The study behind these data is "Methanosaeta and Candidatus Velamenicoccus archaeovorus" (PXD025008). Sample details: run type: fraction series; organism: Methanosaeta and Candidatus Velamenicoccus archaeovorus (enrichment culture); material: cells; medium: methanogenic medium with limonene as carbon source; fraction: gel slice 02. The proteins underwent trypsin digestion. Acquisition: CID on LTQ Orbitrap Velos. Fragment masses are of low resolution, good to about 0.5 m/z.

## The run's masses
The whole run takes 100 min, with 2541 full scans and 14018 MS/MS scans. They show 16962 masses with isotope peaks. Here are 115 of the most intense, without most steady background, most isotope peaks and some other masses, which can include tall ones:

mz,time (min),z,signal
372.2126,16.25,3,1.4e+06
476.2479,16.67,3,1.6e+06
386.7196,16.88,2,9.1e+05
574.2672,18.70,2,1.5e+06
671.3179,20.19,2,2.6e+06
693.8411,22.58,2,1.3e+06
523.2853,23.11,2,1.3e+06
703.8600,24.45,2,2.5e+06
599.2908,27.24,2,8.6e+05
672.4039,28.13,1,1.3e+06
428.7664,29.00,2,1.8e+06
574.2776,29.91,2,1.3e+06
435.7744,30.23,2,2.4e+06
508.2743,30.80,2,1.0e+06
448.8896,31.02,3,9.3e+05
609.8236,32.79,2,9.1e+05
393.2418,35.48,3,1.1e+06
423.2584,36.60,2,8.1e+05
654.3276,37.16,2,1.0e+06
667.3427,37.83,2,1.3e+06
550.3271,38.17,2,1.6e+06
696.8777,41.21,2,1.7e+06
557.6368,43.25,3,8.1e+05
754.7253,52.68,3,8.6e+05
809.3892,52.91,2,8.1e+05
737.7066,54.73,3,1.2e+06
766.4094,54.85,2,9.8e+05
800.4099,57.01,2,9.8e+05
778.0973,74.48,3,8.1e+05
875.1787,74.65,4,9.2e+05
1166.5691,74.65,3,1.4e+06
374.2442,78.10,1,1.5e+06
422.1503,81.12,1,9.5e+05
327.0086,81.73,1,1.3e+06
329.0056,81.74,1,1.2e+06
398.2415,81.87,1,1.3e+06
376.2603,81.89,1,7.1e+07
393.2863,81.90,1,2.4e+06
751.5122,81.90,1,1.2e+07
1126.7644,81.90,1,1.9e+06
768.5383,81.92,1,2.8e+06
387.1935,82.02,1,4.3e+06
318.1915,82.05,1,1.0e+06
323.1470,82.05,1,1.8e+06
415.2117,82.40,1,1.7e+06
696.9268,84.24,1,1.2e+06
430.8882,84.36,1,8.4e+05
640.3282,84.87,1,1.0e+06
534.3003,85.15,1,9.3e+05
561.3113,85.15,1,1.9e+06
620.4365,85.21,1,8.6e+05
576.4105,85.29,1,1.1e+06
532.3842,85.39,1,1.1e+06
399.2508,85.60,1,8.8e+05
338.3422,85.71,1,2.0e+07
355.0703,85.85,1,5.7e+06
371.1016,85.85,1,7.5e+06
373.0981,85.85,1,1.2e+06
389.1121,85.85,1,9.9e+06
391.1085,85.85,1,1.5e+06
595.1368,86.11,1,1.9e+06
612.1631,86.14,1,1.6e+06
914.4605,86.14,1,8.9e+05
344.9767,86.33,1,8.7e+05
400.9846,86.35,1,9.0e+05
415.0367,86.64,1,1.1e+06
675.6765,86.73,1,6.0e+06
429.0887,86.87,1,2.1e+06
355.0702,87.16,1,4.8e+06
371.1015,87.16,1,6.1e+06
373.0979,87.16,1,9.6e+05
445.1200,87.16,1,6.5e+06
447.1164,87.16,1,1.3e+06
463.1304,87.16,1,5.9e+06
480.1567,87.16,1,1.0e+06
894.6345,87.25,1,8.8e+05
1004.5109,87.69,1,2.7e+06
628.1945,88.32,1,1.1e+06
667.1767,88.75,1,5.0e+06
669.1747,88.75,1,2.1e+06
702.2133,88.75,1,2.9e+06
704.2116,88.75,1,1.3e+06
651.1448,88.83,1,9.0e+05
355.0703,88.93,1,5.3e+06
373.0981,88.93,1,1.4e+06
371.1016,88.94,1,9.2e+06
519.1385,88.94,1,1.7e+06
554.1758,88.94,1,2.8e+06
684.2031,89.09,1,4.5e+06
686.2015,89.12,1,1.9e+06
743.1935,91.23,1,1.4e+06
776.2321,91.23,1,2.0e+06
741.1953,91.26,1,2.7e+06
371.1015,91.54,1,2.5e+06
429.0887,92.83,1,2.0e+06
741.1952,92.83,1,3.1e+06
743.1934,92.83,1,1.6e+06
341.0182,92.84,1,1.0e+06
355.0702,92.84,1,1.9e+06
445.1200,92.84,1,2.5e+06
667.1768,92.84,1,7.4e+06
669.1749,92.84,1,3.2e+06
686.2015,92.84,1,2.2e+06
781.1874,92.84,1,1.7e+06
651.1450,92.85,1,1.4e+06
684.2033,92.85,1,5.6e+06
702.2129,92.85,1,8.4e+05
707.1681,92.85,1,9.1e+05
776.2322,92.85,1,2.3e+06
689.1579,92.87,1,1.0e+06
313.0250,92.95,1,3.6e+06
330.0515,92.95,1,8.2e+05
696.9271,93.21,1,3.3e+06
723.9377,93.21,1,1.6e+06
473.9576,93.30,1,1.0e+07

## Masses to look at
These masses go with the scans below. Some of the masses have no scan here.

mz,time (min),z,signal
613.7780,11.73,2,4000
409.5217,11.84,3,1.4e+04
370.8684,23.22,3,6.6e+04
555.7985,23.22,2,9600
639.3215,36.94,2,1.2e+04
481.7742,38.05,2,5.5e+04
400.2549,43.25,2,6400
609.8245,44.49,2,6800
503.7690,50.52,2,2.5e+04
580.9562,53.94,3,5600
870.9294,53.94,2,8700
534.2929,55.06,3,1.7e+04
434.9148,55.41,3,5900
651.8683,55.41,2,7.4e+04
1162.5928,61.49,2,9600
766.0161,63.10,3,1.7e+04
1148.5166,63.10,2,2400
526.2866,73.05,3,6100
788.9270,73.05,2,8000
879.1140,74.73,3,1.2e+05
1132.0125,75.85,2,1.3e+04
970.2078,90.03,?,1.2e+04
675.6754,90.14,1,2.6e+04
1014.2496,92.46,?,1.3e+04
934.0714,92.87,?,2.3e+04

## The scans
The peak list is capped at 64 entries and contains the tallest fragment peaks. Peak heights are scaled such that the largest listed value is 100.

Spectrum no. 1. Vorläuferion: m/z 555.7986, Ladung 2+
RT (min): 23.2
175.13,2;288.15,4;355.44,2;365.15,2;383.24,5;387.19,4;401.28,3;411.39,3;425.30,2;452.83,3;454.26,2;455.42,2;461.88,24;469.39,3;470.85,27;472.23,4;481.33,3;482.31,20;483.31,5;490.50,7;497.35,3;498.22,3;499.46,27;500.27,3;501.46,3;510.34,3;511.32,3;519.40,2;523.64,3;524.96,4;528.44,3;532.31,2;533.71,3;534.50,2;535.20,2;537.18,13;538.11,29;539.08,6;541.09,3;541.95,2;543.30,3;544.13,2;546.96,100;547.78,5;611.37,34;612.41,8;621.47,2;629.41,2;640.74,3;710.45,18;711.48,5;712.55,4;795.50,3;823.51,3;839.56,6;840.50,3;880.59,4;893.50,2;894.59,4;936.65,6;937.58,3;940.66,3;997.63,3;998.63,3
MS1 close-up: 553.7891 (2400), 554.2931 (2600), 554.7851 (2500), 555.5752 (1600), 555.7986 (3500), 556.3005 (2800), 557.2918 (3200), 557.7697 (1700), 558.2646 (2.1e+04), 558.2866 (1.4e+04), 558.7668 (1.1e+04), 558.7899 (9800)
Sequence: IGTEVEGHLR
Assignment confidence: confident
Interpreted peaks: 175.13 [y1+], 288.15 [y2+], 383.24 [b4-H2O+], 401.28 [b4+], 425.30 [y3+], 461.88 [y8-H2O++], 470.85 [y8++], 482.31 [y4+], 483.31 [y4+ iso1], 499.46 [y9++], 546.96 [precursor-H2O++], 611.37 [y5+], 612.41 [y5+ iso1], 629.41 [b6+], 710.45 [y6+], 711.48 [y6+ iso1], 823.51 [b8+], 839.56 [y7+], 840.50 [y7+ iso1], 936.65 [b9+], 937.58 [b9+ iso1], 997.63 [y9+], 998.63 [y9+ iso1]

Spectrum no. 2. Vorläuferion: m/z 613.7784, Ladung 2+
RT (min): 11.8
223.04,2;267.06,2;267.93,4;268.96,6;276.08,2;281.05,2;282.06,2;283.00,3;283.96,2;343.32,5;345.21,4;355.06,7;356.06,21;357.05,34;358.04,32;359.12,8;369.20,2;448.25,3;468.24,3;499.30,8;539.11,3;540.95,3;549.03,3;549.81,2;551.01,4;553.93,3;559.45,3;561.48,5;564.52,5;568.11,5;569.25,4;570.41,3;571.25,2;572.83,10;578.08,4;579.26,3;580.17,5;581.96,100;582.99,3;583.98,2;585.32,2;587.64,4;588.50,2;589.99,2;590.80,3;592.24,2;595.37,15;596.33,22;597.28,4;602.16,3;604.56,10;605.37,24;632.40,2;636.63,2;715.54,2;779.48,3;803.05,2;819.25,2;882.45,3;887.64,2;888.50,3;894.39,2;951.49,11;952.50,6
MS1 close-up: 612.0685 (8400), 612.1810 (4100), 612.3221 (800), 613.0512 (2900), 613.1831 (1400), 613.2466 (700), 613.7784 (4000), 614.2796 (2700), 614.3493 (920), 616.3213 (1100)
Sequence: M[+15.9949]KGDM[+15.9949]ASELGR
Assignment confidence: probable
Interpreted peaks: 345.21 [y3+], 448.25 [b4+], 561.48 [y5+], 595.37 [b5+], 604.56 [precursor-H2O++], 632.40 [y6+], 779.48 [y7+], 882.45 [b8+], 894.39 [y8+], 951.49 [y9+], 952.50 [y9+ iso1]

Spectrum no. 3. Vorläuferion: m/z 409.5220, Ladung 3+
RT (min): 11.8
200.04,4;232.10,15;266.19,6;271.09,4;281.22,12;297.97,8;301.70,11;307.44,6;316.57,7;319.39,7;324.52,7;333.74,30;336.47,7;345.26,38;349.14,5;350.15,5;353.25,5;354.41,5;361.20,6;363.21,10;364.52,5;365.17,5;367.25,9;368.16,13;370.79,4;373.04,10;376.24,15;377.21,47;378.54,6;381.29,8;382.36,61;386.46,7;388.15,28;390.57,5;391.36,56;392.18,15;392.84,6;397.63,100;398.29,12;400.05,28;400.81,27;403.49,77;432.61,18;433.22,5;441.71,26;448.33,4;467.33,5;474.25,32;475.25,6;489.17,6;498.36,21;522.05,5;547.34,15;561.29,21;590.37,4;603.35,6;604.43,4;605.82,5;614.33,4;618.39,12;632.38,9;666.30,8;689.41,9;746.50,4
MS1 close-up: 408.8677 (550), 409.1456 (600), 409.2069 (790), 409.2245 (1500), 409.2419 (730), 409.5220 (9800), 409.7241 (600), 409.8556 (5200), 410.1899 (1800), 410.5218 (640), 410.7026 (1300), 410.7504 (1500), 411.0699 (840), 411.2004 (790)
Same neutral mass as scan 2, in a different charge state and at about the same time. Recurring here: that scan's y3+, y5+ and y6+.
Sequence: M[+15.9949]KGDM[+15.9949]ASELGR
Assignment confidence: confident
Interpreted peaks: 232.10 [y2+], 281.22 [y5++], 297.97 [b5++], 333.74 [b6++], 345.26 [y3+], 368.16 [b7-H2O++], 377.21 [b7++], 381.29 [y7-H2O++], 403.49 [precursor-H2O+++], 432.61 [b8-H2O++], 441.71 [b8++], 474.25 [y4+], 475.25 [y4+ iso1], 498.36 [b9++], 561.29 [y5+], 632.38 [y6+], 666.30 [b6+]

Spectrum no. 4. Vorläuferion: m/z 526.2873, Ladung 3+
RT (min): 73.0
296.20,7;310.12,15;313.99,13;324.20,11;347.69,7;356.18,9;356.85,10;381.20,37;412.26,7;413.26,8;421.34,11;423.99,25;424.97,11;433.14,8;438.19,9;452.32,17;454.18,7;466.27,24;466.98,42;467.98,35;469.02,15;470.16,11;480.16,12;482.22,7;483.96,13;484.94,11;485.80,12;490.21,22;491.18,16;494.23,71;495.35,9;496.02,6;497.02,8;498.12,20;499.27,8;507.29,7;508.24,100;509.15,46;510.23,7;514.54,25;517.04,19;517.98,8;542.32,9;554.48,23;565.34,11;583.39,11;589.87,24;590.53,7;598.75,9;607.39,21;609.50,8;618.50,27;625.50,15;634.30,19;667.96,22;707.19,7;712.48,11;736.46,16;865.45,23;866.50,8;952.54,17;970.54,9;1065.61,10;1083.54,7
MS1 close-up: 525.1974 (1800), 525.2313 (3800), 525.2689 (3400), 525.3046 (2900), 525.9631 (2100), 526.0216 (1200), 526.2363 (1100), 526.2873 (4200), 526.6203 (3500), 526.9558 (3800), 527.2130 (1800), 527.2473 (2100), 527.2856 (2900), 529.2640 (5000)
Sequence: ELVQLEEEILAYK
Assignment confidence: confident
Interpreted peaks: 310.12 [y2+], 324.20 [b3-H2O+], 347.69 [b6-H2O++], 356.85 [b6++], 381.20 [y3+], 412.26 [b7-H2O++], 421.34 [b7++], 433.14 [y7++], 452.32 [b4-H2O+], 485.80 [b8++], 494.23 [y4+], 495.35 [y4+ iso1], 542.32 [b9++], 554.48 [y9++], 565.34 [b5-H2O+], 583.39 [b5+], 589.87 [b10-H2O++], 598.75 [b10++], 607.39 [y5+], 609.50 [y10-H2O++], 618.50 [y10++], 625.50 [b11-H2O++], 634.30 [b11++], 667.96 [y11++], 712.48 [b6+], 736.46 [y6+], 865.45 [y7+], 866.50 [y7+ iso1], 970.54 [b8+], 1083.54 [b9+]

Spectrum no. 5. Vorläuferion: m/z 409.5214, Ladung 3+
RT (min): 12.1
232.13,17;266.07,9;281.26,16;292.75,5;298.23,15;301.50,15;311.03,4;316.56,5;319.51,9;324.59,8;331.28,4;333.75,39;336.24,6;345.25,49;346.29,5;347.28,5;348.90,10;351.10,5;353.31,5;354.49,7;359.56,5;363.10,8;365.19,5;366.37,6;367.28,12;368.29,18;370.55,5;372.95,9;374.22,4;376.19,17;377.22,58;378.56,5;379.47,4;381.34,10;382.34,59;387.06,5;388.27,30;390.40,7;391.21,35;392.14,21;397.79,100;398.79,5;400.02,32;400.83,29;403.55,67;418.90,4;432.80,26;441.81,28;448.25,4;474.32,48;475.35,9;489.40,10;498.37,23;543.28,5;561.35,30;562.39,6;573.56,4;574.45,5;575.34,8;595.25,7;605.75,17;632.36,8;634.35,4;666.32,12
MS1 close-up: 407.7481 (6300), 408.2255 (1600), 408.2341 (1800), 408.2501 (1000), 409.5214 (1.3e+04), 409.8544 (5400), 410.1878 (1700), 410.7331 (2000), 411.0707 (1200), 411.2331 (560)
Same neutral mass as scan 2, at another charge and at about the same time. Recurring here: scan 2's b4+, b5+, y3+, y5+ and y6+.
Sequence: M[+15.9949]KGDM[+15.9949]ASELGR
Assignment confidence: confident
Interpreted peaks: 232.13 [y2+], 281.26 [y5++], 298.23 [b5++], 333.75 [b6++], 345.25 [y3+], 368.29 [b7-H2O++], 377.22 [b7++], 403.55 [precursor-H2O+++], 432.80 [b8-H2O++], 441.81 [b8++], 448.25 [b4+], 474.32 [y4+], 475.35 [y4+ iso1], 489.40 [b9-H2O++], 498.37 [b9++], 561.35 [y5+], 562.39 [y5+ iso1], 595.25 [b5+], 632.36 [y6+], 666.32 [b6+]

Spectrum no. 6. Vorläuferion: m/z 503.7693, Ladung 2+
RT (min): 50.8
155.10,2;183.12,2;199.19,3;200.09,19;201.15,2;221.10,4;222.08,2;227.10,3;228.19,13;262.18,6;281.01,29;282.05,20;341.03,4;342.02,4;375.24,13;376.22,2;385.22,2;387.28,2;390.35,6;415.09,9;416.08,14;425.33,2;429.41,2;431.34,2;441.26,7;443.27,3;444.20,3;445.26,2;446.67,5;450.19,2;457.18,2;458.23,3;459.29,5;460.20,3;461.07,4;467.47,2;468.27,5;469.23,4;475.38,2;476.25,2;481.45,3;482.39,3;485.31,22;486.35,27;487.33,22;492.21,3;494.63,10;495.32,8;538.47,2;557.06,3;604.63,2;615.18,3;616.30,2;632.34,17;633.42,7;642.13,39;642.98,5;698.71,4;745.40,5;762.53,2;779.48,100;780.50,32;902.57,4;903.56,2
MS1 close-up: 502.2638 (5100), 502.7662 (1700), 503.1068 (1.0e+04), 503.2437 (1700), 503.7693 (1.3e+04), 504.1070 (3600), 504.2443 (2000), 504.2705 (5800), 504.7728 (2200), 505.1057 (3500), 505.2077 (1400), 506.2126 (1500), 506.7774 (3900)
Sequence: NIFQELSR
Assignment confidence: likely
Interpreted peaks: 200.09 [a2+], 228.19 [b2+], 262.18 [y2+], 375.24 [b3+ or y3+], 390.35 [y6++], 485.31 [b4-H2O+], 486.35 [b4-NH3+ or y4-H2O+], 494.63 [precursor-H2O++], 632.34 [y5+ or b5+], 745.40 [b6+], 779.48 [y6+], 780.50 [y6+ iso1]

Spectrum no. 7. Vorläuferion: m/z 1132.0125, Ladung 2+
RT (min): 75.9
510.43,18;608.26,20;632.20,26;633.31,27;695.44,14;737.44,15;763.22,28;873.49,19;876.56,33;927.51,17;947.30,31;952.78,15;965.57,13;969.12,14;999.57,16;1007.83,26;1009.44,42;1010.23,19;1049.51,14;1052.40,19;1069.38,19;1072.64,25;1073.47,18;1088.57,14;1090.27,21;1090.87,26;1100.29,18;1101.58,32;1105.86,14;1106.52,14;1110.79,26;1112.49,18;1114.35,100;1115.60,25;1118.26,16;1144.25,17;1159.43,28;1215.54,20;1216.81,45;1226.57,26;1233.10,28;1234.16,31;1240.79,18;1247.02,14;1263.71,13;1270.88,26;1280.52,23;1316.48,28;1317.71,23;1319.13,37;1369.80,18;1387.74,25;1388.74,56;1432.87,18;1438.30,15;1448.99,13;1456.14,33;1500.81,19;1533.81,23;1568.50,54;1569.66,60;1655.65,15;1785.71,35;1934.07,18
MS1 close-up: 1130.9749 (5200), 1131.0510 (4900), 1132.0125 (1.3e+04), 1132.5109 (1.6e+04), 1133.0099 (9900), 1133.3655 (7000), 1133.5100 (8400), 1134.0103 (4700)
Sequence: [-17.0265]-QYEDLMLATDEYLSM[+15.9949]QVSK
Assignment confidence: probable
Interpreted peaks: 608.26 [y5+], 632.20 [b5+], 763.22 [b6+], 947.30 [b8+], 1215.54 [y10+], 1316.48 [y11+], 1568.50 [b13+], 1569.66 [b13+ iso1], 1655.65 [b14+]

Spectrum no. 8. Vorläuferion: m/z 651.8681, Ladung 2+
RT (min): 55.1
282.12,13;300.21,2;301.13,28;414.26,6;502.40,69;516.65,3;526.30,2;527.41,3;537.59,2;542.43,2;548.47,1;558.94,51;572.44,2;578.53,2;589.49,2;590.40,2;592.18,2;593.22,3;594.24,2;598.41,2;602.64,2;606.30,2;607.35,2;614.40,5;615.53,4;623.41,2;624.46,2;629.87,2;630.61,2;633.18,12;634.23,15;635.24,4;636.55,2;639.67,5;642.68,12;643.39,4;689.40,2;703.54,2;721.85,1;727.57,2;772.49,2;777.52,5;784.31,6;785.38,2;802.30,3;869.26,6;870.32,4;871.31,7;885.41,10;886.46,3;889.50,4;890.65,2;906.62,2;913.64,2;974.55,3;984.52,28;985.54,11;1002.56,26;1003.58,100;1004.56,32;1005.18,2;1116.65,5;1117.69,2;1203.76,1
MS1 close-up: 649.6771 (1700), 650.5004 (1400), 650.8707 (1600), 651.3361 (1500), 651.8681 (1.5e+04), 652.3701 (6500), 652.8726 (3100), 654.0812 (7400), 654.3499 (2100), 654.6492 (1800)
Sequence: VSLPEYSLLPGK
Assignment confidence: confident
Interpreted peaks: 282.12 [b3-H2O+], 301.13 [y3+], 414.26 [y4+], 502.40 [y9++], 527.41 [y5+], 558.94 [y10++], 614.40 [y6+], 642.68 [precursor-H2O++], 689.40 [b6+], 777.52 [y7+], 906.62 [y8+], 974.55 [a9+], 984.52 [b9-H2O+], 1002.56 [b9+], 1003.58 [y9+], 1004.56 [y9+ iso1], 1116.65 [y10+], 1117.69 [y10+ iso1]

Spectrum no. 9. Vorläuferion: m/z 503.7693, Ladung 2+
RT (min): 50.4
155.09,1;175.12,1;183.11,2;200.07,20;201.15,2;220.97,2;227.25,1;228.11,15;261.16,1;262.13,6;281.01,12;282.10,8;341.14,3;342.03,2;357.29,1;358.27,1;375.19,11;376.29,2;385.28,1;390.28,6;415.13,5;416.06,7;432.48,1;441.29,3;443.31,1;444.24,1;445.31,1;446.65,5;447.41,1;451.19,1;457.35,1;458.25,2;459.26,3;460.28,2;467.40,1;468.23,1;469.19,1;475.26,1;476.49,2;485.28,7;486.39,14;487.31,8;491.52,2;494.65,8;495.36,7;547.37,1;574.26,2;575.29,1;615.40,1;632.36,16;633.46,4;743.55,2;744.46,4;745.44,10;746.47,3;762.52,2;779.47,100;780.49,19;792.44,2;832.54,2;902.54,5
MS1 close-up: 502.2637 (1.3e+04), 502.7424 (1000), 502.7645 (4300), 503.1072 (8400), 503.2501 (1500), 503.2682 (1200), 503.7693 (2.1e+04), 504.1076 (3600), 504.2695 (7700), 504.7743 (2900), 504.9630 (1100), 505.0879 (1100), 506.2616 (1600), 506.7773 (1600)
Sequence: NIFQELSR
Assignment confidence: probable
Interpreted peaks: 200.07 [a2+], 228.11 [b2+], 262.13 [y2+], 375.19 [y3+ or b3+], 390.28 [y6++], 485.28 [b4-H2O+], 486.39 [b4-NH3+ or y4-H2O+], 632.36 [y5+], 633.46 [y5+ iso1], 745.44 [b6+], 746.47 [b6+ iso1], 779.47 [y6+], 780.49 [y6+ iso1]

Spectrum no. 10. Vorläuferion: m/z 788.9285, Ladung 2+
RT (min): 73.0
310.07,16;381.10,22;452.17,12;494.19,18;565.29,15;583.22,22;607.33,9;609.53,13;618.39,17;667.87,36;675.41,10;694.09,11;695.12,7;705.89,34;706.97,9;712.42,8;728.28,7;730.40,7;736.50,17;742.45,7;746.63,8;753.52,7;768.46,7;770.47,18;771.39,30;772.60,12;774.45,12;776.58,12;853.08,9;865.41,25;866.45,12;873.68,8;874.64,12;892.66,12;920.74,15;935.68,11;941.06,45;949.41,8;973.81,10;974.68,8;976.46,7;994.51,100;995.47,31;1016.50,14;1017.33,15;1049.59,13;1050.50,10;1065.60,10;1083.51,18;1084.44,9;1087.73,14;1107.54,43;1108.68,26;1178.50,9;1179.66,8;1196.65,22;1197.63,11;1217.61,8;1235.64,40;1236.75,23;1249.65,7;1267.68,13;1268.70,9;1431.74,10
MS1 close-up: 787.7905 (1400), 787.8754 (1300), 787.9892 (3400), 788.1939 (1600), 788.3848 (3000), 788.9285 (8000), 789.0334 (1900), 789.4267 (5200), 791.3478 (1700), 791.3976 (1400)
The same neutral mass as scan 4, in a different charge state and at about the same time. Shared peaks include that scan's y2+, y3+, y4+, y5+, y6+, y7+, y10++ and y11++.
Sequence: ELVQLEEEILAYK
Assignment confidence: confident
Interpreted peaks: 310.07 [y2+], 381.10 [y3+], 452.17 [b4-H2O+], 494.19 [y4+], 565.29 [b5-H2O+], 583.22 [b5+], 607.33 [y5+], 618.39 [y10++], 667.87 [y11++], 712.42 [b6+], 736.50 [y6+], 865.41 [y7+], 866.45 [y7+ iso1], 976.46 [y8-H2O+], 994.51 [y8+], 995.47 [y8+ iso1], 1065.60 [b9-H2O+], 1083.51 [b9+], 1084.44 [b9+ iso1], 1107.54 [y9+], 1108.68 [y9+ iso1], 1178.50 [b10-H2O+], 1196.65 [b10+], 1197.63 [b10+ iso1], 1217.61 [y10-H2O+], 1235.64 [y10+], 1236.75 [y10+ iso1], 1249.65 [b11-H2O+], 1267.68 [b11+], 1268.70 [b11+ iso1]

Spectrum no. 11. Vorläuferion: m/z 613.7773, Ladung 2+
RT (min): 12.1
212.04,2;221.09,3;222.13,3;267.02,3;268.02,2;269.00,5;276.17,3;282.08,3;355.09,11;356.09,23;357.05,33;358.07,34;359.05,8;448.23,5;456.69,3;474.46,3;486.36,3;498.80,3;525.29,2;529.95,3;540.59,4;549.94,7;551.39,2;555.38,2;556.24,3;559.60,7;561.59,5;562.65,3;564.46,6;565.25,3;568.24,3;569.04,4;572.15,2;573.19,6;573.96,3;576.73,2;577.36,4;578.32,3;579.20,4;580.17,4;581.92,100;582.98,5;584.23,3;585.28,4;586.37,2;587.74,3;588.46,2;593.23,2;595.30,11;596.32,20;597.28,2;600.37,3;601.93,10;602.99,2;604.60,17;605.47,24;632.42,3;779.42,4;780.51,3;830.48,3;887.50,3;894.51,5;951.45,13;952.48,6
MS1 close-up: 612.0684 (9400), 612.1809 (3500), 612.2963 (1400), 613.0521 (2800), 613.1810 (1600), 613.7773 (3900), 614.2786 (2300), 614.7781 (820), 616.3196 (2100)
Same precursor as scan 2 and at about the same time. The peaks in common include that scan's b4+, b5+, y6+, y7+, y8+ and y9+.
Sequence: M[+15.9949]KGDM[+15.9949]ASELGR
Assignment confidence: confident
Interpreted peaks: 276.17 [b2+], 448.23 [b4+], 474.46 [y4+], 577.36 [b5-H2O+], 595.30 [b5+], 604.60 [precursor-H2O++], 632.42 [y6+], 779.42 [y7+], 894.51 [y8+], 951.45 [y9+], 952.48 [y9+ iso1]

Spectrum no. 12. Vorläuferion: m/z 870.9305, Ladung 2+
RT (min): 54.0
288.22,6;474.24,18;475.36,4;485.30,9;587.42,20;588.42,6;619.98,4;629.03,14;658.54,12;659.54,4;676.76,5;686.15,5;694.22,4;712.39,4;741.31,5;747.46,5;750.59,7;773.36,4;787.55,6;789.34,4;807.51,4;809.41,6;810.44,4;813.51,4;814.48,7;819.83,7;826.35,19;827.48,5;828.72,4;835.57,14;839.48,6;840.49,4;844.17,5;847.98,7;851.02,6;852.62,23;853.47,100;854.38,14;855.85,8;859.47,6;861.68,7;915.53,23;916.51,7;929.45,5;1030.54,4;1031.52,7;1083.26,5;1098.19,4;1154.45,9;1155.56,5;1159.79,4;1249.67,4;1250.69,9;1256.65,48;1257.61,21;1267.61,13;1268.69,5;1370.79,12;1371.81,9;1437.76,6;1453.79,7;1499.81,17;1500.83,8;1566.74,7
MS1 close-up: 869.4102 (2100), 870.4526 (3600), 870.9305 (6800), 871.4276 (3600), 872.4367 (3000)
Sequence: LQENPEDQEALWLR
Assignment confidence: confident
Interpreted peaks: 288.22 [y2+], 474.24 [y3+], 475.36 [y3+ iso1], 485.30 [b4+], 587.42 [y4+], 588.42 [y4+ iso1], 629.03 [y10++], 658.54 [y5+], 659.54 [y5+ iso1], 694.22 [b6-NH3+], 750.59 [y12++], 787.55 [y6+], 809.41 [b7-NH3+], 810.44 [b7-NH3+ iso1], 814.48 [y13++], 826.35 [b7+], 827.48 [b7+ iso1], 915.53 [y7+], 916.51 [y7+ iso1], 1030.54 [y8+], 1154.45 [b10+], 1155.56 [b10+ iso1], 1249.67 [b11-H2O+], 1250.69 [b11-NH3+], 1256.65 [y10+], 1257.61 [y10+ iso1], 1267.61 [b11+], 1268.69 [b11+ iso1], 1370.79 [y11+], 1371.81 [y11+ iso1], 1453.79 [b12+], 1499.81 [y12+], 1500.83 [y12+ iso1], 1566.74 [b13+]

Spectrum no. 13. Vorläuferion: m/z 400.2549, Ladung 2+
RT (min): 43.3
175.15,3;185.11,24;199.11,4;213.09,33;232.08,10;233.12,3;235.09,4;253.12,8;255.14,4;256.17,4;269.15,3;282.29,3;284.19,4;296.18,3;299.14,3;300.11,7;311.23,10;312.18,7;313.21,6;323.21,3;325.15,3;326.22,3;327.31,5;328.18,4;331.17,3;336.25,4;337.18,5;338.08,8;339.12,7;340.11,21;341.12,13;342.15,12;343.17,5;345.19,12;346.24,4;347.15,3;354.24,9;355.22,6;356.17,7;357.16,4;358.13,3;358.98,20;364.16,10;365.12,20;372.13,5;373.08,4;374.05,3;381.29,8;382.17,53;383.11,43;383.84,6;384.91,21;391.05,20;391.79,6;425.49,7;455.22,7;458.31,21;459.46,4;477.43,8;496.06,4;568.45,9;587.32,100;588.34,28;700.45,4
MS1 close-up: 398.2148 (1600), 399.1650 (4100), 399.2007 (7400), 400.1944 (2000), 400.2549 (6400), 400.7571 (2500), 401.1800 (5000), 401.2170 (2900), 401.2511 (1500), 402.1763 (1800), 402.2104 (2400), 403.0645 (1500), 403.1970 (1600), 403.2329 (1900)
Sequence: LVEILGR
Assignment confidence: probable
Interpreted peaks: 175.15 [y1+], 185.11 [a2+], 213.09 [b2+], 232.08 [y2+], 342.15 [b3+], 345.19 [y3+], 391.05 [precursor-H2O++], 455.22 [b4+], 458.31 [y4+], 459.46 [y4+ iso1], 568.45 [b5+], 587.32 [y5+], 588.34 [y5+ iso1]

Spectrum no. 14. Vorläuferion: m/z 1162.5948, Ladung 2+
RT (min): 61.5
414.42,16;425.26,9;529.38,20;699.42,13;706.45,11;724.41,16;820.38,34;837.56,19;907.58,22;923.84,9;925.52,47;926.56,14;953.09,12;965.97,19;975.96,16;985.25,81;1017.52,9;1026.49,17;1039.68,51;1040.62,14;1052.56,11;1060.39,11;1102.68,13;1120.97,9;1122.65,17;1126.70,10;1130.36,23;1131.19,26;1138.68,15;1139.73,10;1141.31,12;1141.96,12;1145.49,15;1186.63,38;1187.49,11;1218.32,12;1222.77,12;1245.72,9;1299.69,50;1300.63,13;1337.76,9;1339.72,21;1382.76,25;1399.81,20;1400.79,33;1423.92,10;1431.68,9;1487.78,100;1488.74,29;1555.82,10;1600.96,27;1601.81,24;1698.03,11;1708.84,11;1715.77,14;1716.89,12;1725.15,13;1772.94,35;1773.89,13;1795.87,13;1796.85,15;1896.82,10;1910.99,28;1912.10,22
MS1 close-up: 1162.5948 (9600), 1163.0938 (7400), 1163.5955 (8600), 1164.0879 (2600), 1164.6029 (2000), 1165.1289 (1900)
Sequence: ALGNPVGDISTLM[+15.9949]NPEAVDGIPK
Assignment confidence: confident
Interpreted peaks: 414.42 [y4+], 425.26 [a5+], 529.38 [y5+], 699.42 [y7+], 706.45 [b8-H2O+], 724.41 [b8+], 820.38 [b9-NH3+], 837.56 [b9+], 907.58 [y9-H2O+ or b10-NH3+], 925.52 [y9+], 926.56 [y9+ iso1], 985.25 [y19++], 1039.68 [y10+], 1040.62 [y10+ iso1], 1138.68 [b12+], 1139.73 [b12+ iso1], 1186.63 [y11+], 1187.49 [y11+ iso1], 1299.69 [y12+], 1300.63 [y12+ iso1], 1382.76 [b14-NH3+ or y13-H2O+], 1399.81 [b14+], 1400.79 [y13+], 1487.78 [y14+], 1488.74 [y14+ iso1], 1600.96 [y15+], 1601.81 [y15+ iso1], 1772.94 [y17+], 1773.89 [y17+ iso1], 1795.87 [b18+], 1796.85 [b18+ iso1], 1910.99 [b19+], 1912.10 [b19+ iso1]

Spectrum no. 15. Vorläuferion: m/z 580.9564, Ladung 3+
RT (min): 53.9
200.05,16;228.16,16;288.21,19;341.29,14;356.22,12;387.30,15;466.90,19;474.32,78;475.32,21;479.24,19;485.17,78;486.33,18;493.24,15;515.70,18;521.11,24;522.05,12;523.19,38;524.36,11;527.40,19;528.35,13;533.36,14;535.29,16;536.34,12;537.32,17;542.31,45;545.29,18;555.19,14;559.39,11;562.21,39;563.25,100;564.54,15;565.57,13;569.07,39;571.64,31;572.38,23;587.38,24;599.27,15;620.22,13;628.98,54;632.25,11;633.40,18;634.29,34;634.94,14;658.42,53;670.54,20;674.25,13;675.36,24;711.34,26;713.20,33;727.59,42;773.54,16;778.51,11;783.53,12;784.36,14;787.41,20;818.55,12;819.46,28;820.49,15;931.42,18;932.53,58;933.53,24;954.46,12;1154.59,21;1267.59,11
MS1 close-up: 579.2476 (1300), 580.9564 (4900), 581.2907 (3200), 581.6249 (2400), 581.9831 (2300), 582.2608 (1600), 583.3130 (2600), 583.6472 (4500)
The same neutral mass as scan 12, at another charge and at about the same time. The peaks in common include that scan's b10+, b11+, y2+, y3+, y4+, y5+, y6+ and y10++.
Sequence: LQENPEDQEALWLR
Assignment confidence: confident
Interpreted peaks: 288.21 [y2+], 474.32 [y3+], 475.32 [y3+ iso1], 485.17 [b4+], 486.33 [b4+ iso1], 515.70 [y8++], 533.36 [b9-H2O++], 542.31 [b9++], 569.07 [b10-H2O++], 587.38 [y4+], 628.98 [y10++], 634.29 [b11++], 658.42 [y5+], 711.34 [b6+], 727.59 [b12++], 784.36 [b13++], 787.41 [y6+], 954.46 [b8+], 1154.59 [b10+], 1267.59 [b11+]

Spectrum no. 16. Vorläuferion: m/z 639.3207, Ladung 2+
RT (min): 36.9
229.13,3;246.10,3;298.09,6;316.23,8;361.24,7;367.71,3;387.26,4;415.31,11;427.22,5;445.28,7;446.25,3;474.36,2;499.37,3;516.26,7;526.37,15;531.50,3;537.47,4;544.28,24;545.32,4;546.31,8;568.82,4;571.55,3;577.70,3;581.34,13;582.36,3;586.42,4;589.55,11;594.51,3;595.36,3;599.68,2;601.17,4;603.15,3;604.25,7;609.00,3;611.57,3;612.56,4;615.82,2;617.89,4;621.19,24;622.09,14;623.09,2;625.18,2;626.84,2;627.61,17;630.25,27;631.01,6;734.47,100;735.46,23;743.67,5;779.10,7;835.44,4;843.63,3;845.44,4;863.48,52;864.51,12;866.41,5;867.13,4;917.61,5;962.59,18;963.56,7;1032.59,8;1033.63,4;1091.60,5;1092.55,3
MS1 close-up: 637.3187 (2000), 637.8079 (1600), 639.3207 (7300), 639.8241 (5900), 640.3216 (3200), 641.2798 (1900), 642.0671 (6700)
Sequence: VSEVEPYIDAR
Assignment confidence: confident
Interpreted peaks: 316.23 [b3+], 361.24 [y3+], 387.26 [a4+], 415.31 [b4+], 474.36 [y4+], 526.37 [b5-H2O+], 544.28 [b5+], 545.32 [b5+ iso1], 546.31 [y9++], 630.25 [precursor-H2O++], 734.47 [y6+], 735.46 [y6+ iso1], 845.44 [y7-H2O+], 863.48 [y7+], 864.51 [y7+ iso1], 917.61 [b8+], 962.59 [y8+], 963.56 [y8+ iso1], 1032.59 [b9+], 1033.63 [b9+ iso1], 1091.60 [y9+], 1092.55 [y9+ iso1]

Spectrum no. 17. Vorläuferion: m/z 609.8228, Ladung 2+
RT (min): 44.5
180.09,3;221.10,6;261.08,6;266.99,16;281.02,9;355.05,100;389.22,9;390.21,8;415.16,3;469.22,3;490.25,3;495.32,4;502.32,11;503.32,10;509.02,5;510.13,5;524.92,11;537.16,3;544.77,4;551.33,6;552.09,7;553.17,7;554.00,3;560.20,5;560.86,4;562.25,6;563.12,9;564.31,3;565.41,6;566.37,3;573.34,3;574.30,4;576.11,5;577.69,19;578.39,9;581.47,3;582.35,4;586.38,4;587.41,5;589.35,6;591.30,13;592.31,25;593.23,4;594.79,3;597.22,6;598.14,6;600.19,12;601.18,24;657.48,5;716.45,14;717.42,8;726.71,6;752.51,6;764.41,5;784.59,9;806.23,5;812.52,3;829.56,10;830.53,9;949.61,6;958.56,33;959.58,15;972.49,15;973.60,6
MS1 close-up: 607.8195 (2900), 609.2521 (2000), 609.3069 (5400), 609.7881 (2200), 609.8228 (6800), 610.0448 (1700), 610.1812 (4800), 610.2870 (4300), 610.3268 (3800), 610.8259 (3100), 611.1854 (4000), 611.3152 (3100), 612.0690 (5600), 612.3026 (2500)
Sequence: LM[+15.9949]ELDVLNQK
Assignment confidence: confident
Interpreted peaks: 261.08 [b2+], 389.22 [y3+], 390.21 [b3+], 502.32 [y4+], 503.32 [b4+], 716.45 [y6+], 717.42 [b6+], 829.56 [y7+], 958.56 [y8+], 959.58 [y8+ iso1]

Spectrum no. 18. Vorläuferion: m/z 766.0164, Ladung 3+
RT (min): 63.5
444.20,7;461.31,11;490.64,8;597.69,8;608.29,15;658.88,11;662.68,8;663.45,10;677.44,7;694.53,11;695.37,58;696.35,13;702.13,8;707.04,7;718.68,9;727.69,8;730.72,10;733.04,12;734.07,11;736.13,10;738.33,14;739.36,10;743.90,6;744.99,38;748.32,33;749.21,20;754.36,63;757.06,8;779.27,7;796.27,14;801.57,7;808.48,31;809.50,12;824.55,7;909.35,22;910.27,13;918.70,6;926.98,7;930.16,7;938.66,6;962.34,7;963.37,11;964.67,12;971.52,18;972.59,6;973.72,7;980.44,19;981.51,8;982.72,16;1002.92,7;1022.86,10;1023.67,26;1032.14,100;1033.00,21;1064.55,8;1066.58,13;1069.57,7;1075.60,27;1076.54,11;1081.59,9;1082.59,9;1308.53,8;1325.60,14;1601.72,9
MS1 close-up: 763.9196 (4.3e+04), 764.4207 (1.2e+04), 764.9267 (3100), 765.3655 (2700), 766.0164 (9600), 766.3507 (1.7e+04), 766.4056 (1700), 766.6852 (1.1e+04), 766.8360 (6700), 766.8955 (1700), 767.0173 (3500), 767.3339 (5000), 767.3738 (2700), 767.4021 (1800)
Compared with scan 7, this peptide measures about 33.02 Da heavier. The peaks in common include that scan's y5+. Moved by the same mass: scan 7's b6+ to 796.27, b8+ to 980.44, b13+ to 1601.72.
Sequence: QYEDLM[+15.9949]LATDEYLSM[+15.9949]QVSK
Assignment confidence: confident
Interpreted peaks: 444.20 [y4-NH3+], 461.31 [y4+], 608.29 [y5+], 658.88 [y11++], 663.45 [b11++], 677.44 [y6-H2O+], 694.53 [y12++], 695.37 [y6+], 696.35 [y6+ iso1], 744.99 [b12++], 779.27 [b6-NH3+], 796.27 [b6+], 801.57 [b13++], 808.48 [y7+], 809.50 [y7+ iso1], 824.55 [y14++], 909.35 [b7+], 910.27 [b7+ iso1], 918.70 [b15++], 938.66 [y16++], 963.37 [b8-NH3+], 971.52 [y8+], 972.59 [y8+ iso1], 980.44 [b8+], 981.51 [b8+ iso1], 982.72 [b16++], 1002.92 [y17++], 1032.14 [b17++], 1064.55 [b9-NH3+], 1066.58 [b18-H2O++], 1075.60 [b18++ or y18-H2O++], 1081.59 [b9+], 1308.53 [b11-NH3+], 1325.60 [b11+], 1601.72 [b13+]

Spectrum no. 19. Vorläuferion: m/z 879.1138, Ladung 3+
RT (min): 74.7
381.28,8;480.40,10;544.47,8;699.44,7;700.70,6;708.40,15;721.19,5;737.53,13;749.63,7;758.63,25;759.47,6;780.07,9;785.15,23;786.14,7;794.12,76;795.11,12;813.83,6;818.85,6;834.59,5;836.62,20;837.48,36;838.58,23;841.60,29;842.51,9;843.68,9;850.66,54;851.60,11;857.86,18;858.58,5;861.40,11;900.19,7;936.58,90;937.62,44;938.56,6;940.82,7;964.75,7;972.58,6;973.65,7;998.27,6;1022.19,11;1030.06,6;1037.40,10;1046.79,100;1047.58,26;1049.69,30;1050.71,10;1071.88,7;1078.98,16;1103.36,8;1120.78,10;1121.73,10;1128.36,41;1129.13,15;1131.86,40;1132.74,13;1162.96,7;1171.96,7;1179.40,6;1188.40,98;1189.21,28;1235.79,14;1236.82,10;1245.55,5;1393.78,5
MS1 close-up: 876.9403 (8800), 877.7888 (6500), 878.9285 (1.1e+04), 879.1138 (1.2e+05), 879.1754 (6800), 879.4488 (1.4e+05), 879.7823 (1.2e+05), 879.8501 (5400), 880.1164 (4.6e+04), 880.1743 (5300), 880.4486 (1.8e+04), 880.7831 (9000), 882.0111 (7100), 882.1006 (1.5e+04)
Sequence: IM[+15.9949]LGLPDRTNDSADAIVEDLVSFK
Assignment confidence: confident
Interpreted peaks: 381.28 [y3+], 480.40 [y4+], 544.47 [b5+], 708.40 [y6+], 758.63 [b14++], 785.15 [b15-H2O++], 794.12 [b15++], 837.48 [y7+], 838.58 [y7+ iso1], 841.60 [b16-H2O++ or y23+++], 850.66 [b16++], 900.19 [b17++], 936.58 [y8+], 937.62 [y8+ iso1], 940.82 [y17++], 964.75 [b18++], 998.27 [y18++], 1022.19 [b19++], 1046.79 [y19++], 1049.69 [y9+], 1050.71 [y9+ iso1], 1078.98 [b20++], 1103.36 [y20++], 1120.78 [y10+], 1128.36 [b21++], 1131.86 [y21++], 1188.40 [y22++], 1235.79 [y11+], 1236.82 [y11+ iso1], 1393.78 [y13+]

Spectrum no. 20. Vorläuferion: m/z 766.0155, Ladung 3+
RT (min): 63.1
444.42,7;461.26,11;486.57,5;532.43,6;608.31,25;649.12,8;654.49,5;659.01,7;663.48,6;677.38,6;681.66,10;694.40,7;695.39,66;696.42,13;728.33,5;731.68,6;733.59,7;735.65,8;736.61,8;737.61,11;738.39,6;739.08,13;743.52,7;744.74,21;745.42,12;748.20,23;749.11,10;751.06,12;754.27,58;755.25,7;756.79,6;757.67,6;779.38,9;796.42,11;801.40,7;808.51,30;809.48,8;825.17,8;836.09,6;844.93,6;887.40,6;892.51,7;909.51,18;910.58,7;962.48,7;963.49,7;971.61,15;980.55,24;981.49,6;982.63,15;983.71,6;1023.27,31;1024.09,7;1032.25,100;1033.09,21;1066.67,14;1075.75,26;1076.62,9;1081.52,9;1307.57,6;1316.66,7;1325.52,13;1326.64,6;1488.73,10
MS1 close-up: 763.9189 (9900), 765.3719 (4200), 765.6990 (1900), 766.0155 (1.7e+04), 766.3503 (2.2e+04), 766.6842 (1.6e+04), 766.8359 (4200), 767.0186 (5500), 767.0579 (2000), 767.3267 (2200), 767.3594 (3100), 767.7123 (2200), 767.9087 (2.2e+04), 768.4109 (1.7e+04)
Same precursor as scan 18 and at about the same time. Shared peaks include scan 18's b16++, b17++, y4+, y6+, y7+, y8+, y11++ and y12++.
Sequence: QYEDLM[+15.9949]LATDEYLSM[+15.9949]QVSK
Assignment confidence: confident
Interpreted peaks: 444.42 [y4-NH3+], 461.26 [y4+], 486.57 [y8++], 532.43 [b9-H2O++], 608.31 [y5+ or y10++], 654.49 [b11-H2O++], 659.01 [y11++], 663.48 [b11++], 677.38 [y6-H2O+], 694.40 [y12++], 695.39 [y6+], 696.42 [y6+ iso1], 744.74 [b12++], 751.06 [y13++], 779.38 [b6-NH3+], 796.42 [b6+], 801.40 [b13++], 808.51 [y7+], 809.48 [y7+ iso1], 836.09 [b14-H2O++], 844.93 [b14++], 892.51 [b7-NH3+], 909.51 [b7+], 910.58 [b7+ iso1], 962.48 [b8-H2O+], 963.49 [b8-NH3+], 971.61 [y8+], 980.55 [b8+], 981.49 [b8+ iso1], 982.63 [b16++], 1023.27 [b17-H2O++], 1032.25 [b17++], 1066.67 [b18-H2O++], 1075.75 [b18++ or y18-H2O++], 1081.52 [b9+], 1316.66 [y11+], 1325.52 [b11+], 1326.64 [b11+ iso1], 1488.73 [b12+]

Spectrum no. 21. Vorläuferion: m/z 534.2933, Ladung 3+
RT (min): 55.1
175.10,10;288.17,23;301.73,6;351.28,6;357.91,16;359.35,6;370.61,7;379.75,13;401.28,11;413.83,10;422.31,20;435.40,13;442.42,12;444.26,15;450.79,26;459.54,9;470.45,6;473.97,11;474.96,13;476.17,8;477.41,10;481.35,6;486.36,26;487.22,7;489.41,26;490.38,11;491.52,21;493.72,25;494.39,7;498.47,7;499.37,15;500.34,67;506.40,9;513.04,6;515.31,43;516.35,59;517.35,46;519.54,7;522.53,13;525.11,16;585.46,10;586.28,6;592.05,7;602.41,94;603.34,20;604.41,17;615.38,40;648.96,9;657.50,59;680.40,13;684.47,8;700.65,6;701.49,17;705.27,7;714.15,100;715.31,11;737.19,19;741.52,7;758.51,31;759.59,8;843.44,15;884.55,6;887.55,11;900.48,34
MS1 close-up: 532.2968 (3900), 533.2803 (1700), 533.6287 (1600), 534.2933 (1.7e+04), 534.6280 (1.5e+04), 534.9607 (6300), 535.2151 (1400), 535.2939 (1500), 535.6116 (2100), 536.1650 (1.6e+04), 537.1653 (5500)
Sequence: KSDNAVVEGVSNLLR
Assignment confidence: confident
Interpreted peaks: 175.10 [y1+], 288.17 [y2+], 301.73 [y5++], 351.28 [y6++], 357.91 [b7++], 379.75 [y7++], 401.28 [y3+], 422.31 [b8++], 435.40 [y8-H2O++], 444.26 [y8++], 450.79 [b9++], 491.52 [b10-H2O++], 493.72 [y9++], 500.34 [b10++], 515.31 [y4+], 516.35 [b5+], 602.41 [y5+], 603.34 [y5+ iso1], 615.38 [b6+], 657.50 [b13++], 701.49 [y6+], 714.15 [b14++], 737.19 [y14++], 741.52 [y7-NH3+], 758.51 [y7+], 759.59 [y7+ iso1], 843.44 [b8+], 887.55 [y8+], 900.48 [b9+]

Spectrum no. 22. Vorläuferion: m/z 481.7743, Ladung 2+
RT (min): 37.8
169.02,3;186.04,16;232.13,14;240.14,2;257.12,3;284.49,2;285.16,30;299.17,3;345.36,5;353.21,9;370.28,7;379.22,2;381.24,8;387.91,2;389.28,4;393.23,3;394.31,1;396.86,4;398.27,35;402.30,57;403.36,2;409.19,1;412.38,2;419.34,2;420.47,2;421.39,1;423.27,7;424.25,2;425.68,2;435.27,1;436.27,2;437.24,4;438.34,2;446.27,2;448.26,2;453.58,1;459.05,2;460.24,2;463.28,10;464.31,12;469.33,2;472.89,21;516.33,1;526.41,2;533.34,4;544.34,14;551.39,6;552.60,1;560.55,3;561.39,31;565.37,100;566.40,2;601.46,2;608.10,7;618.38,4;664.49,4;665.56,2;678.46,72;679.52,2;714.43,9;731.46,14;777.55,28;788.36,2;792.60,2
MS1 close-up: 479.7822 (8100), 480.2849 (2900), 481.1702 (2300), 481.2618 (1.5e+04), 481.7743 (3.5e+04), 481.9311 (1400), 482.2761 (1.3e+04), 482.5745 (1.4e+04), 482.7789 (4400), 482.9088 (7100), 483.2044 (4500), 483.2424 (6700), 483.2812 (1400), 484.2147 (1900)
Sequence: ANVLYGIGR
Assignment confidence: confident
Interpreted peaks: 169.02 [b2-NH3+], 186.04 [b2+], 232.13 [y2+], 257.12 [a3+], 285.16 [b3+], 345.36 [y3+], 370.28 [a4+], 381.24 [b4-NH3+], 389.28 [y7++], 398.27 [b4+], 402.30 [y4+], 403.36 [y4+ iso1], 446.27 [y8++], 472.89 [precursor-H2O++], 533.34 [a5+], 544.34 [b5-NH3+], 561.39 [b5+], 565.37 [y5+], 566.40 [y5+ iso1], 618.38 [b6+], 678.46 [y6+], 679.52 [y6+ iso1], 714.43 [b7-NH3+], 731.46 [b7+], 777.55 [y7+]

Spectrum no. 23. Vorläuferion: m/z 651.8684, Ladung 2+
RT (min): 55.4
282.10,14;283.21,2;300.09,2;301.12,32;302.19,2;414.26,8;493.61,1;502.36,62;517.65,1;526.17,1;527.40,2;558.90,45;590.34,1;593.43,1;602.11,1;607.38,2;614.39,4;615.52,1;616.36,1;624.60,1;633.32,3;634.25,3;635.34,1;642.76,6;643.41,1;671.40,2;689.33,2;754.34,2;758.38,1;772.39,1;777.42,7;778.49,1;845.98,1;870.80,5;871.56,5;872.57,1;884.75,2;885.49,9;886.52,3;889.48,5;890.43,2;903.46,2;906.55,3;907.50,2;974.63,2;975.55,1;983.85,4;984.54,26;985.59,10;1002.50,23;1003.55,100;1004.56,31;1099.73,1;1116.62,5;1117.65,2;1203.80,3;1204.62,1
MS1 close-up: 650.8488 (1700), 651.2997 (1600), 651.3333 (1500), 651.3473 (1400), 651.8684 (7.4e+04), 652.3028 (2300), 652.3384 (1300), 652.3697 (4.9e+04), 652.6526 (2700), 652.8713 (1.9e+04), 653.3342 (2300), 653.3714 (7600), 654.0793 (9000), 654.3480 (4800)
Same precursor as scan 8 and at about the same time. Recurring here: scan 8's y5+, y6+, y7+, y8+, y9+, y9++, y10+ and y10++.
Sequence: VSLPEYSLLPGK
Assignment confidence: confident
Interpreted peaks: 282.10 [b3-H2O+], 301.12 [y3+], 414.26 [y4+], 502.36 [y9++], 527.40 [y5+], 558.90 [y10++], 614.39 [y6+], 615.52 [y6+ iso1], 671.40 [b6-H2O+], 777.42 [y7+], 778.49 [y7+ iso1], 906.55 [y8+], 907.50 [y8+ iso1], 984.54 [b9-H2O+], 985.59 [b9-H2O+ iso1], 1002.50 [b9+], 1003.55 [y9+], 1004.56 [y9+ iso1], 1116.62 [y10+], 1117.65 [y10+ iso1], 1203.80 [y11+], 1204.62 [y11+ iso1]

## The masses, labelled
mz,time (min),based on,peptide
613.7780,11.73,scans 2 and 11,M[+15.9949]KGDM[+15.9949]ASELGR
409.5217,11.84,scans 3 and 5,M[+15.9949]KGDM[+15.9949]ASELGR
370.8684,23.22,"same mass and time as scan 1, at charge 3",IGTEVEGHLR
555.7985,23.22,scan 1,IGTEVEGHLR
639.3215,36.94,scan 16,VSEVEPYIDAR
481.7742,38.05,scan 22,ANVLYGIGR
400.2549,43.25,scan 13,LVEILGR
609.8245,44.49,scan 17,LM[+15.9949]ELDVLNQK
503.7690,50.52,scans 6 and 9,NIFQELSR
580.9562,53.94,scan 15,LQENPEDQEALWLR
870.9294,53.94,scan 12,LQENPEDQEALWLR
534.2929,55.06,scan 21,KSDNAVVEGVSNLLR
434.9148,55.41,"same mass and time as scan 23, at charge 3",VSLPEYSLLPGK
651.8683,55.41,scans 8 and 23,VSLPEYSLLPGK
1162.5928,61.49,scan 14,ALGNPVGDISTLM[+15.9949]NPEAVDGIPK
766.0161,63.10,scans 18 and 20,QYEDLM[+15.9949]LATDEYLSM[+15.9949]QVSK
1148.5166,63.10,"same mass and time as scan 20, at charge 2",QYEDLM[+15.9949]LATDEYLSM[+15.9949]QVSK
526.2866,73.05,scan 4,ELVQLEEEILAYK
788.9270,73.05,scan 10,ELVQLEEEILAYK
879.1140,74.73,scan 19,IM[+15.9949]LGLPDRTNDSADAIVEDLVSFK
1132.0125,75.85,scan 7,[-17.0265]-QYEDLMLATDEYLSM[+15.9949]QVSK
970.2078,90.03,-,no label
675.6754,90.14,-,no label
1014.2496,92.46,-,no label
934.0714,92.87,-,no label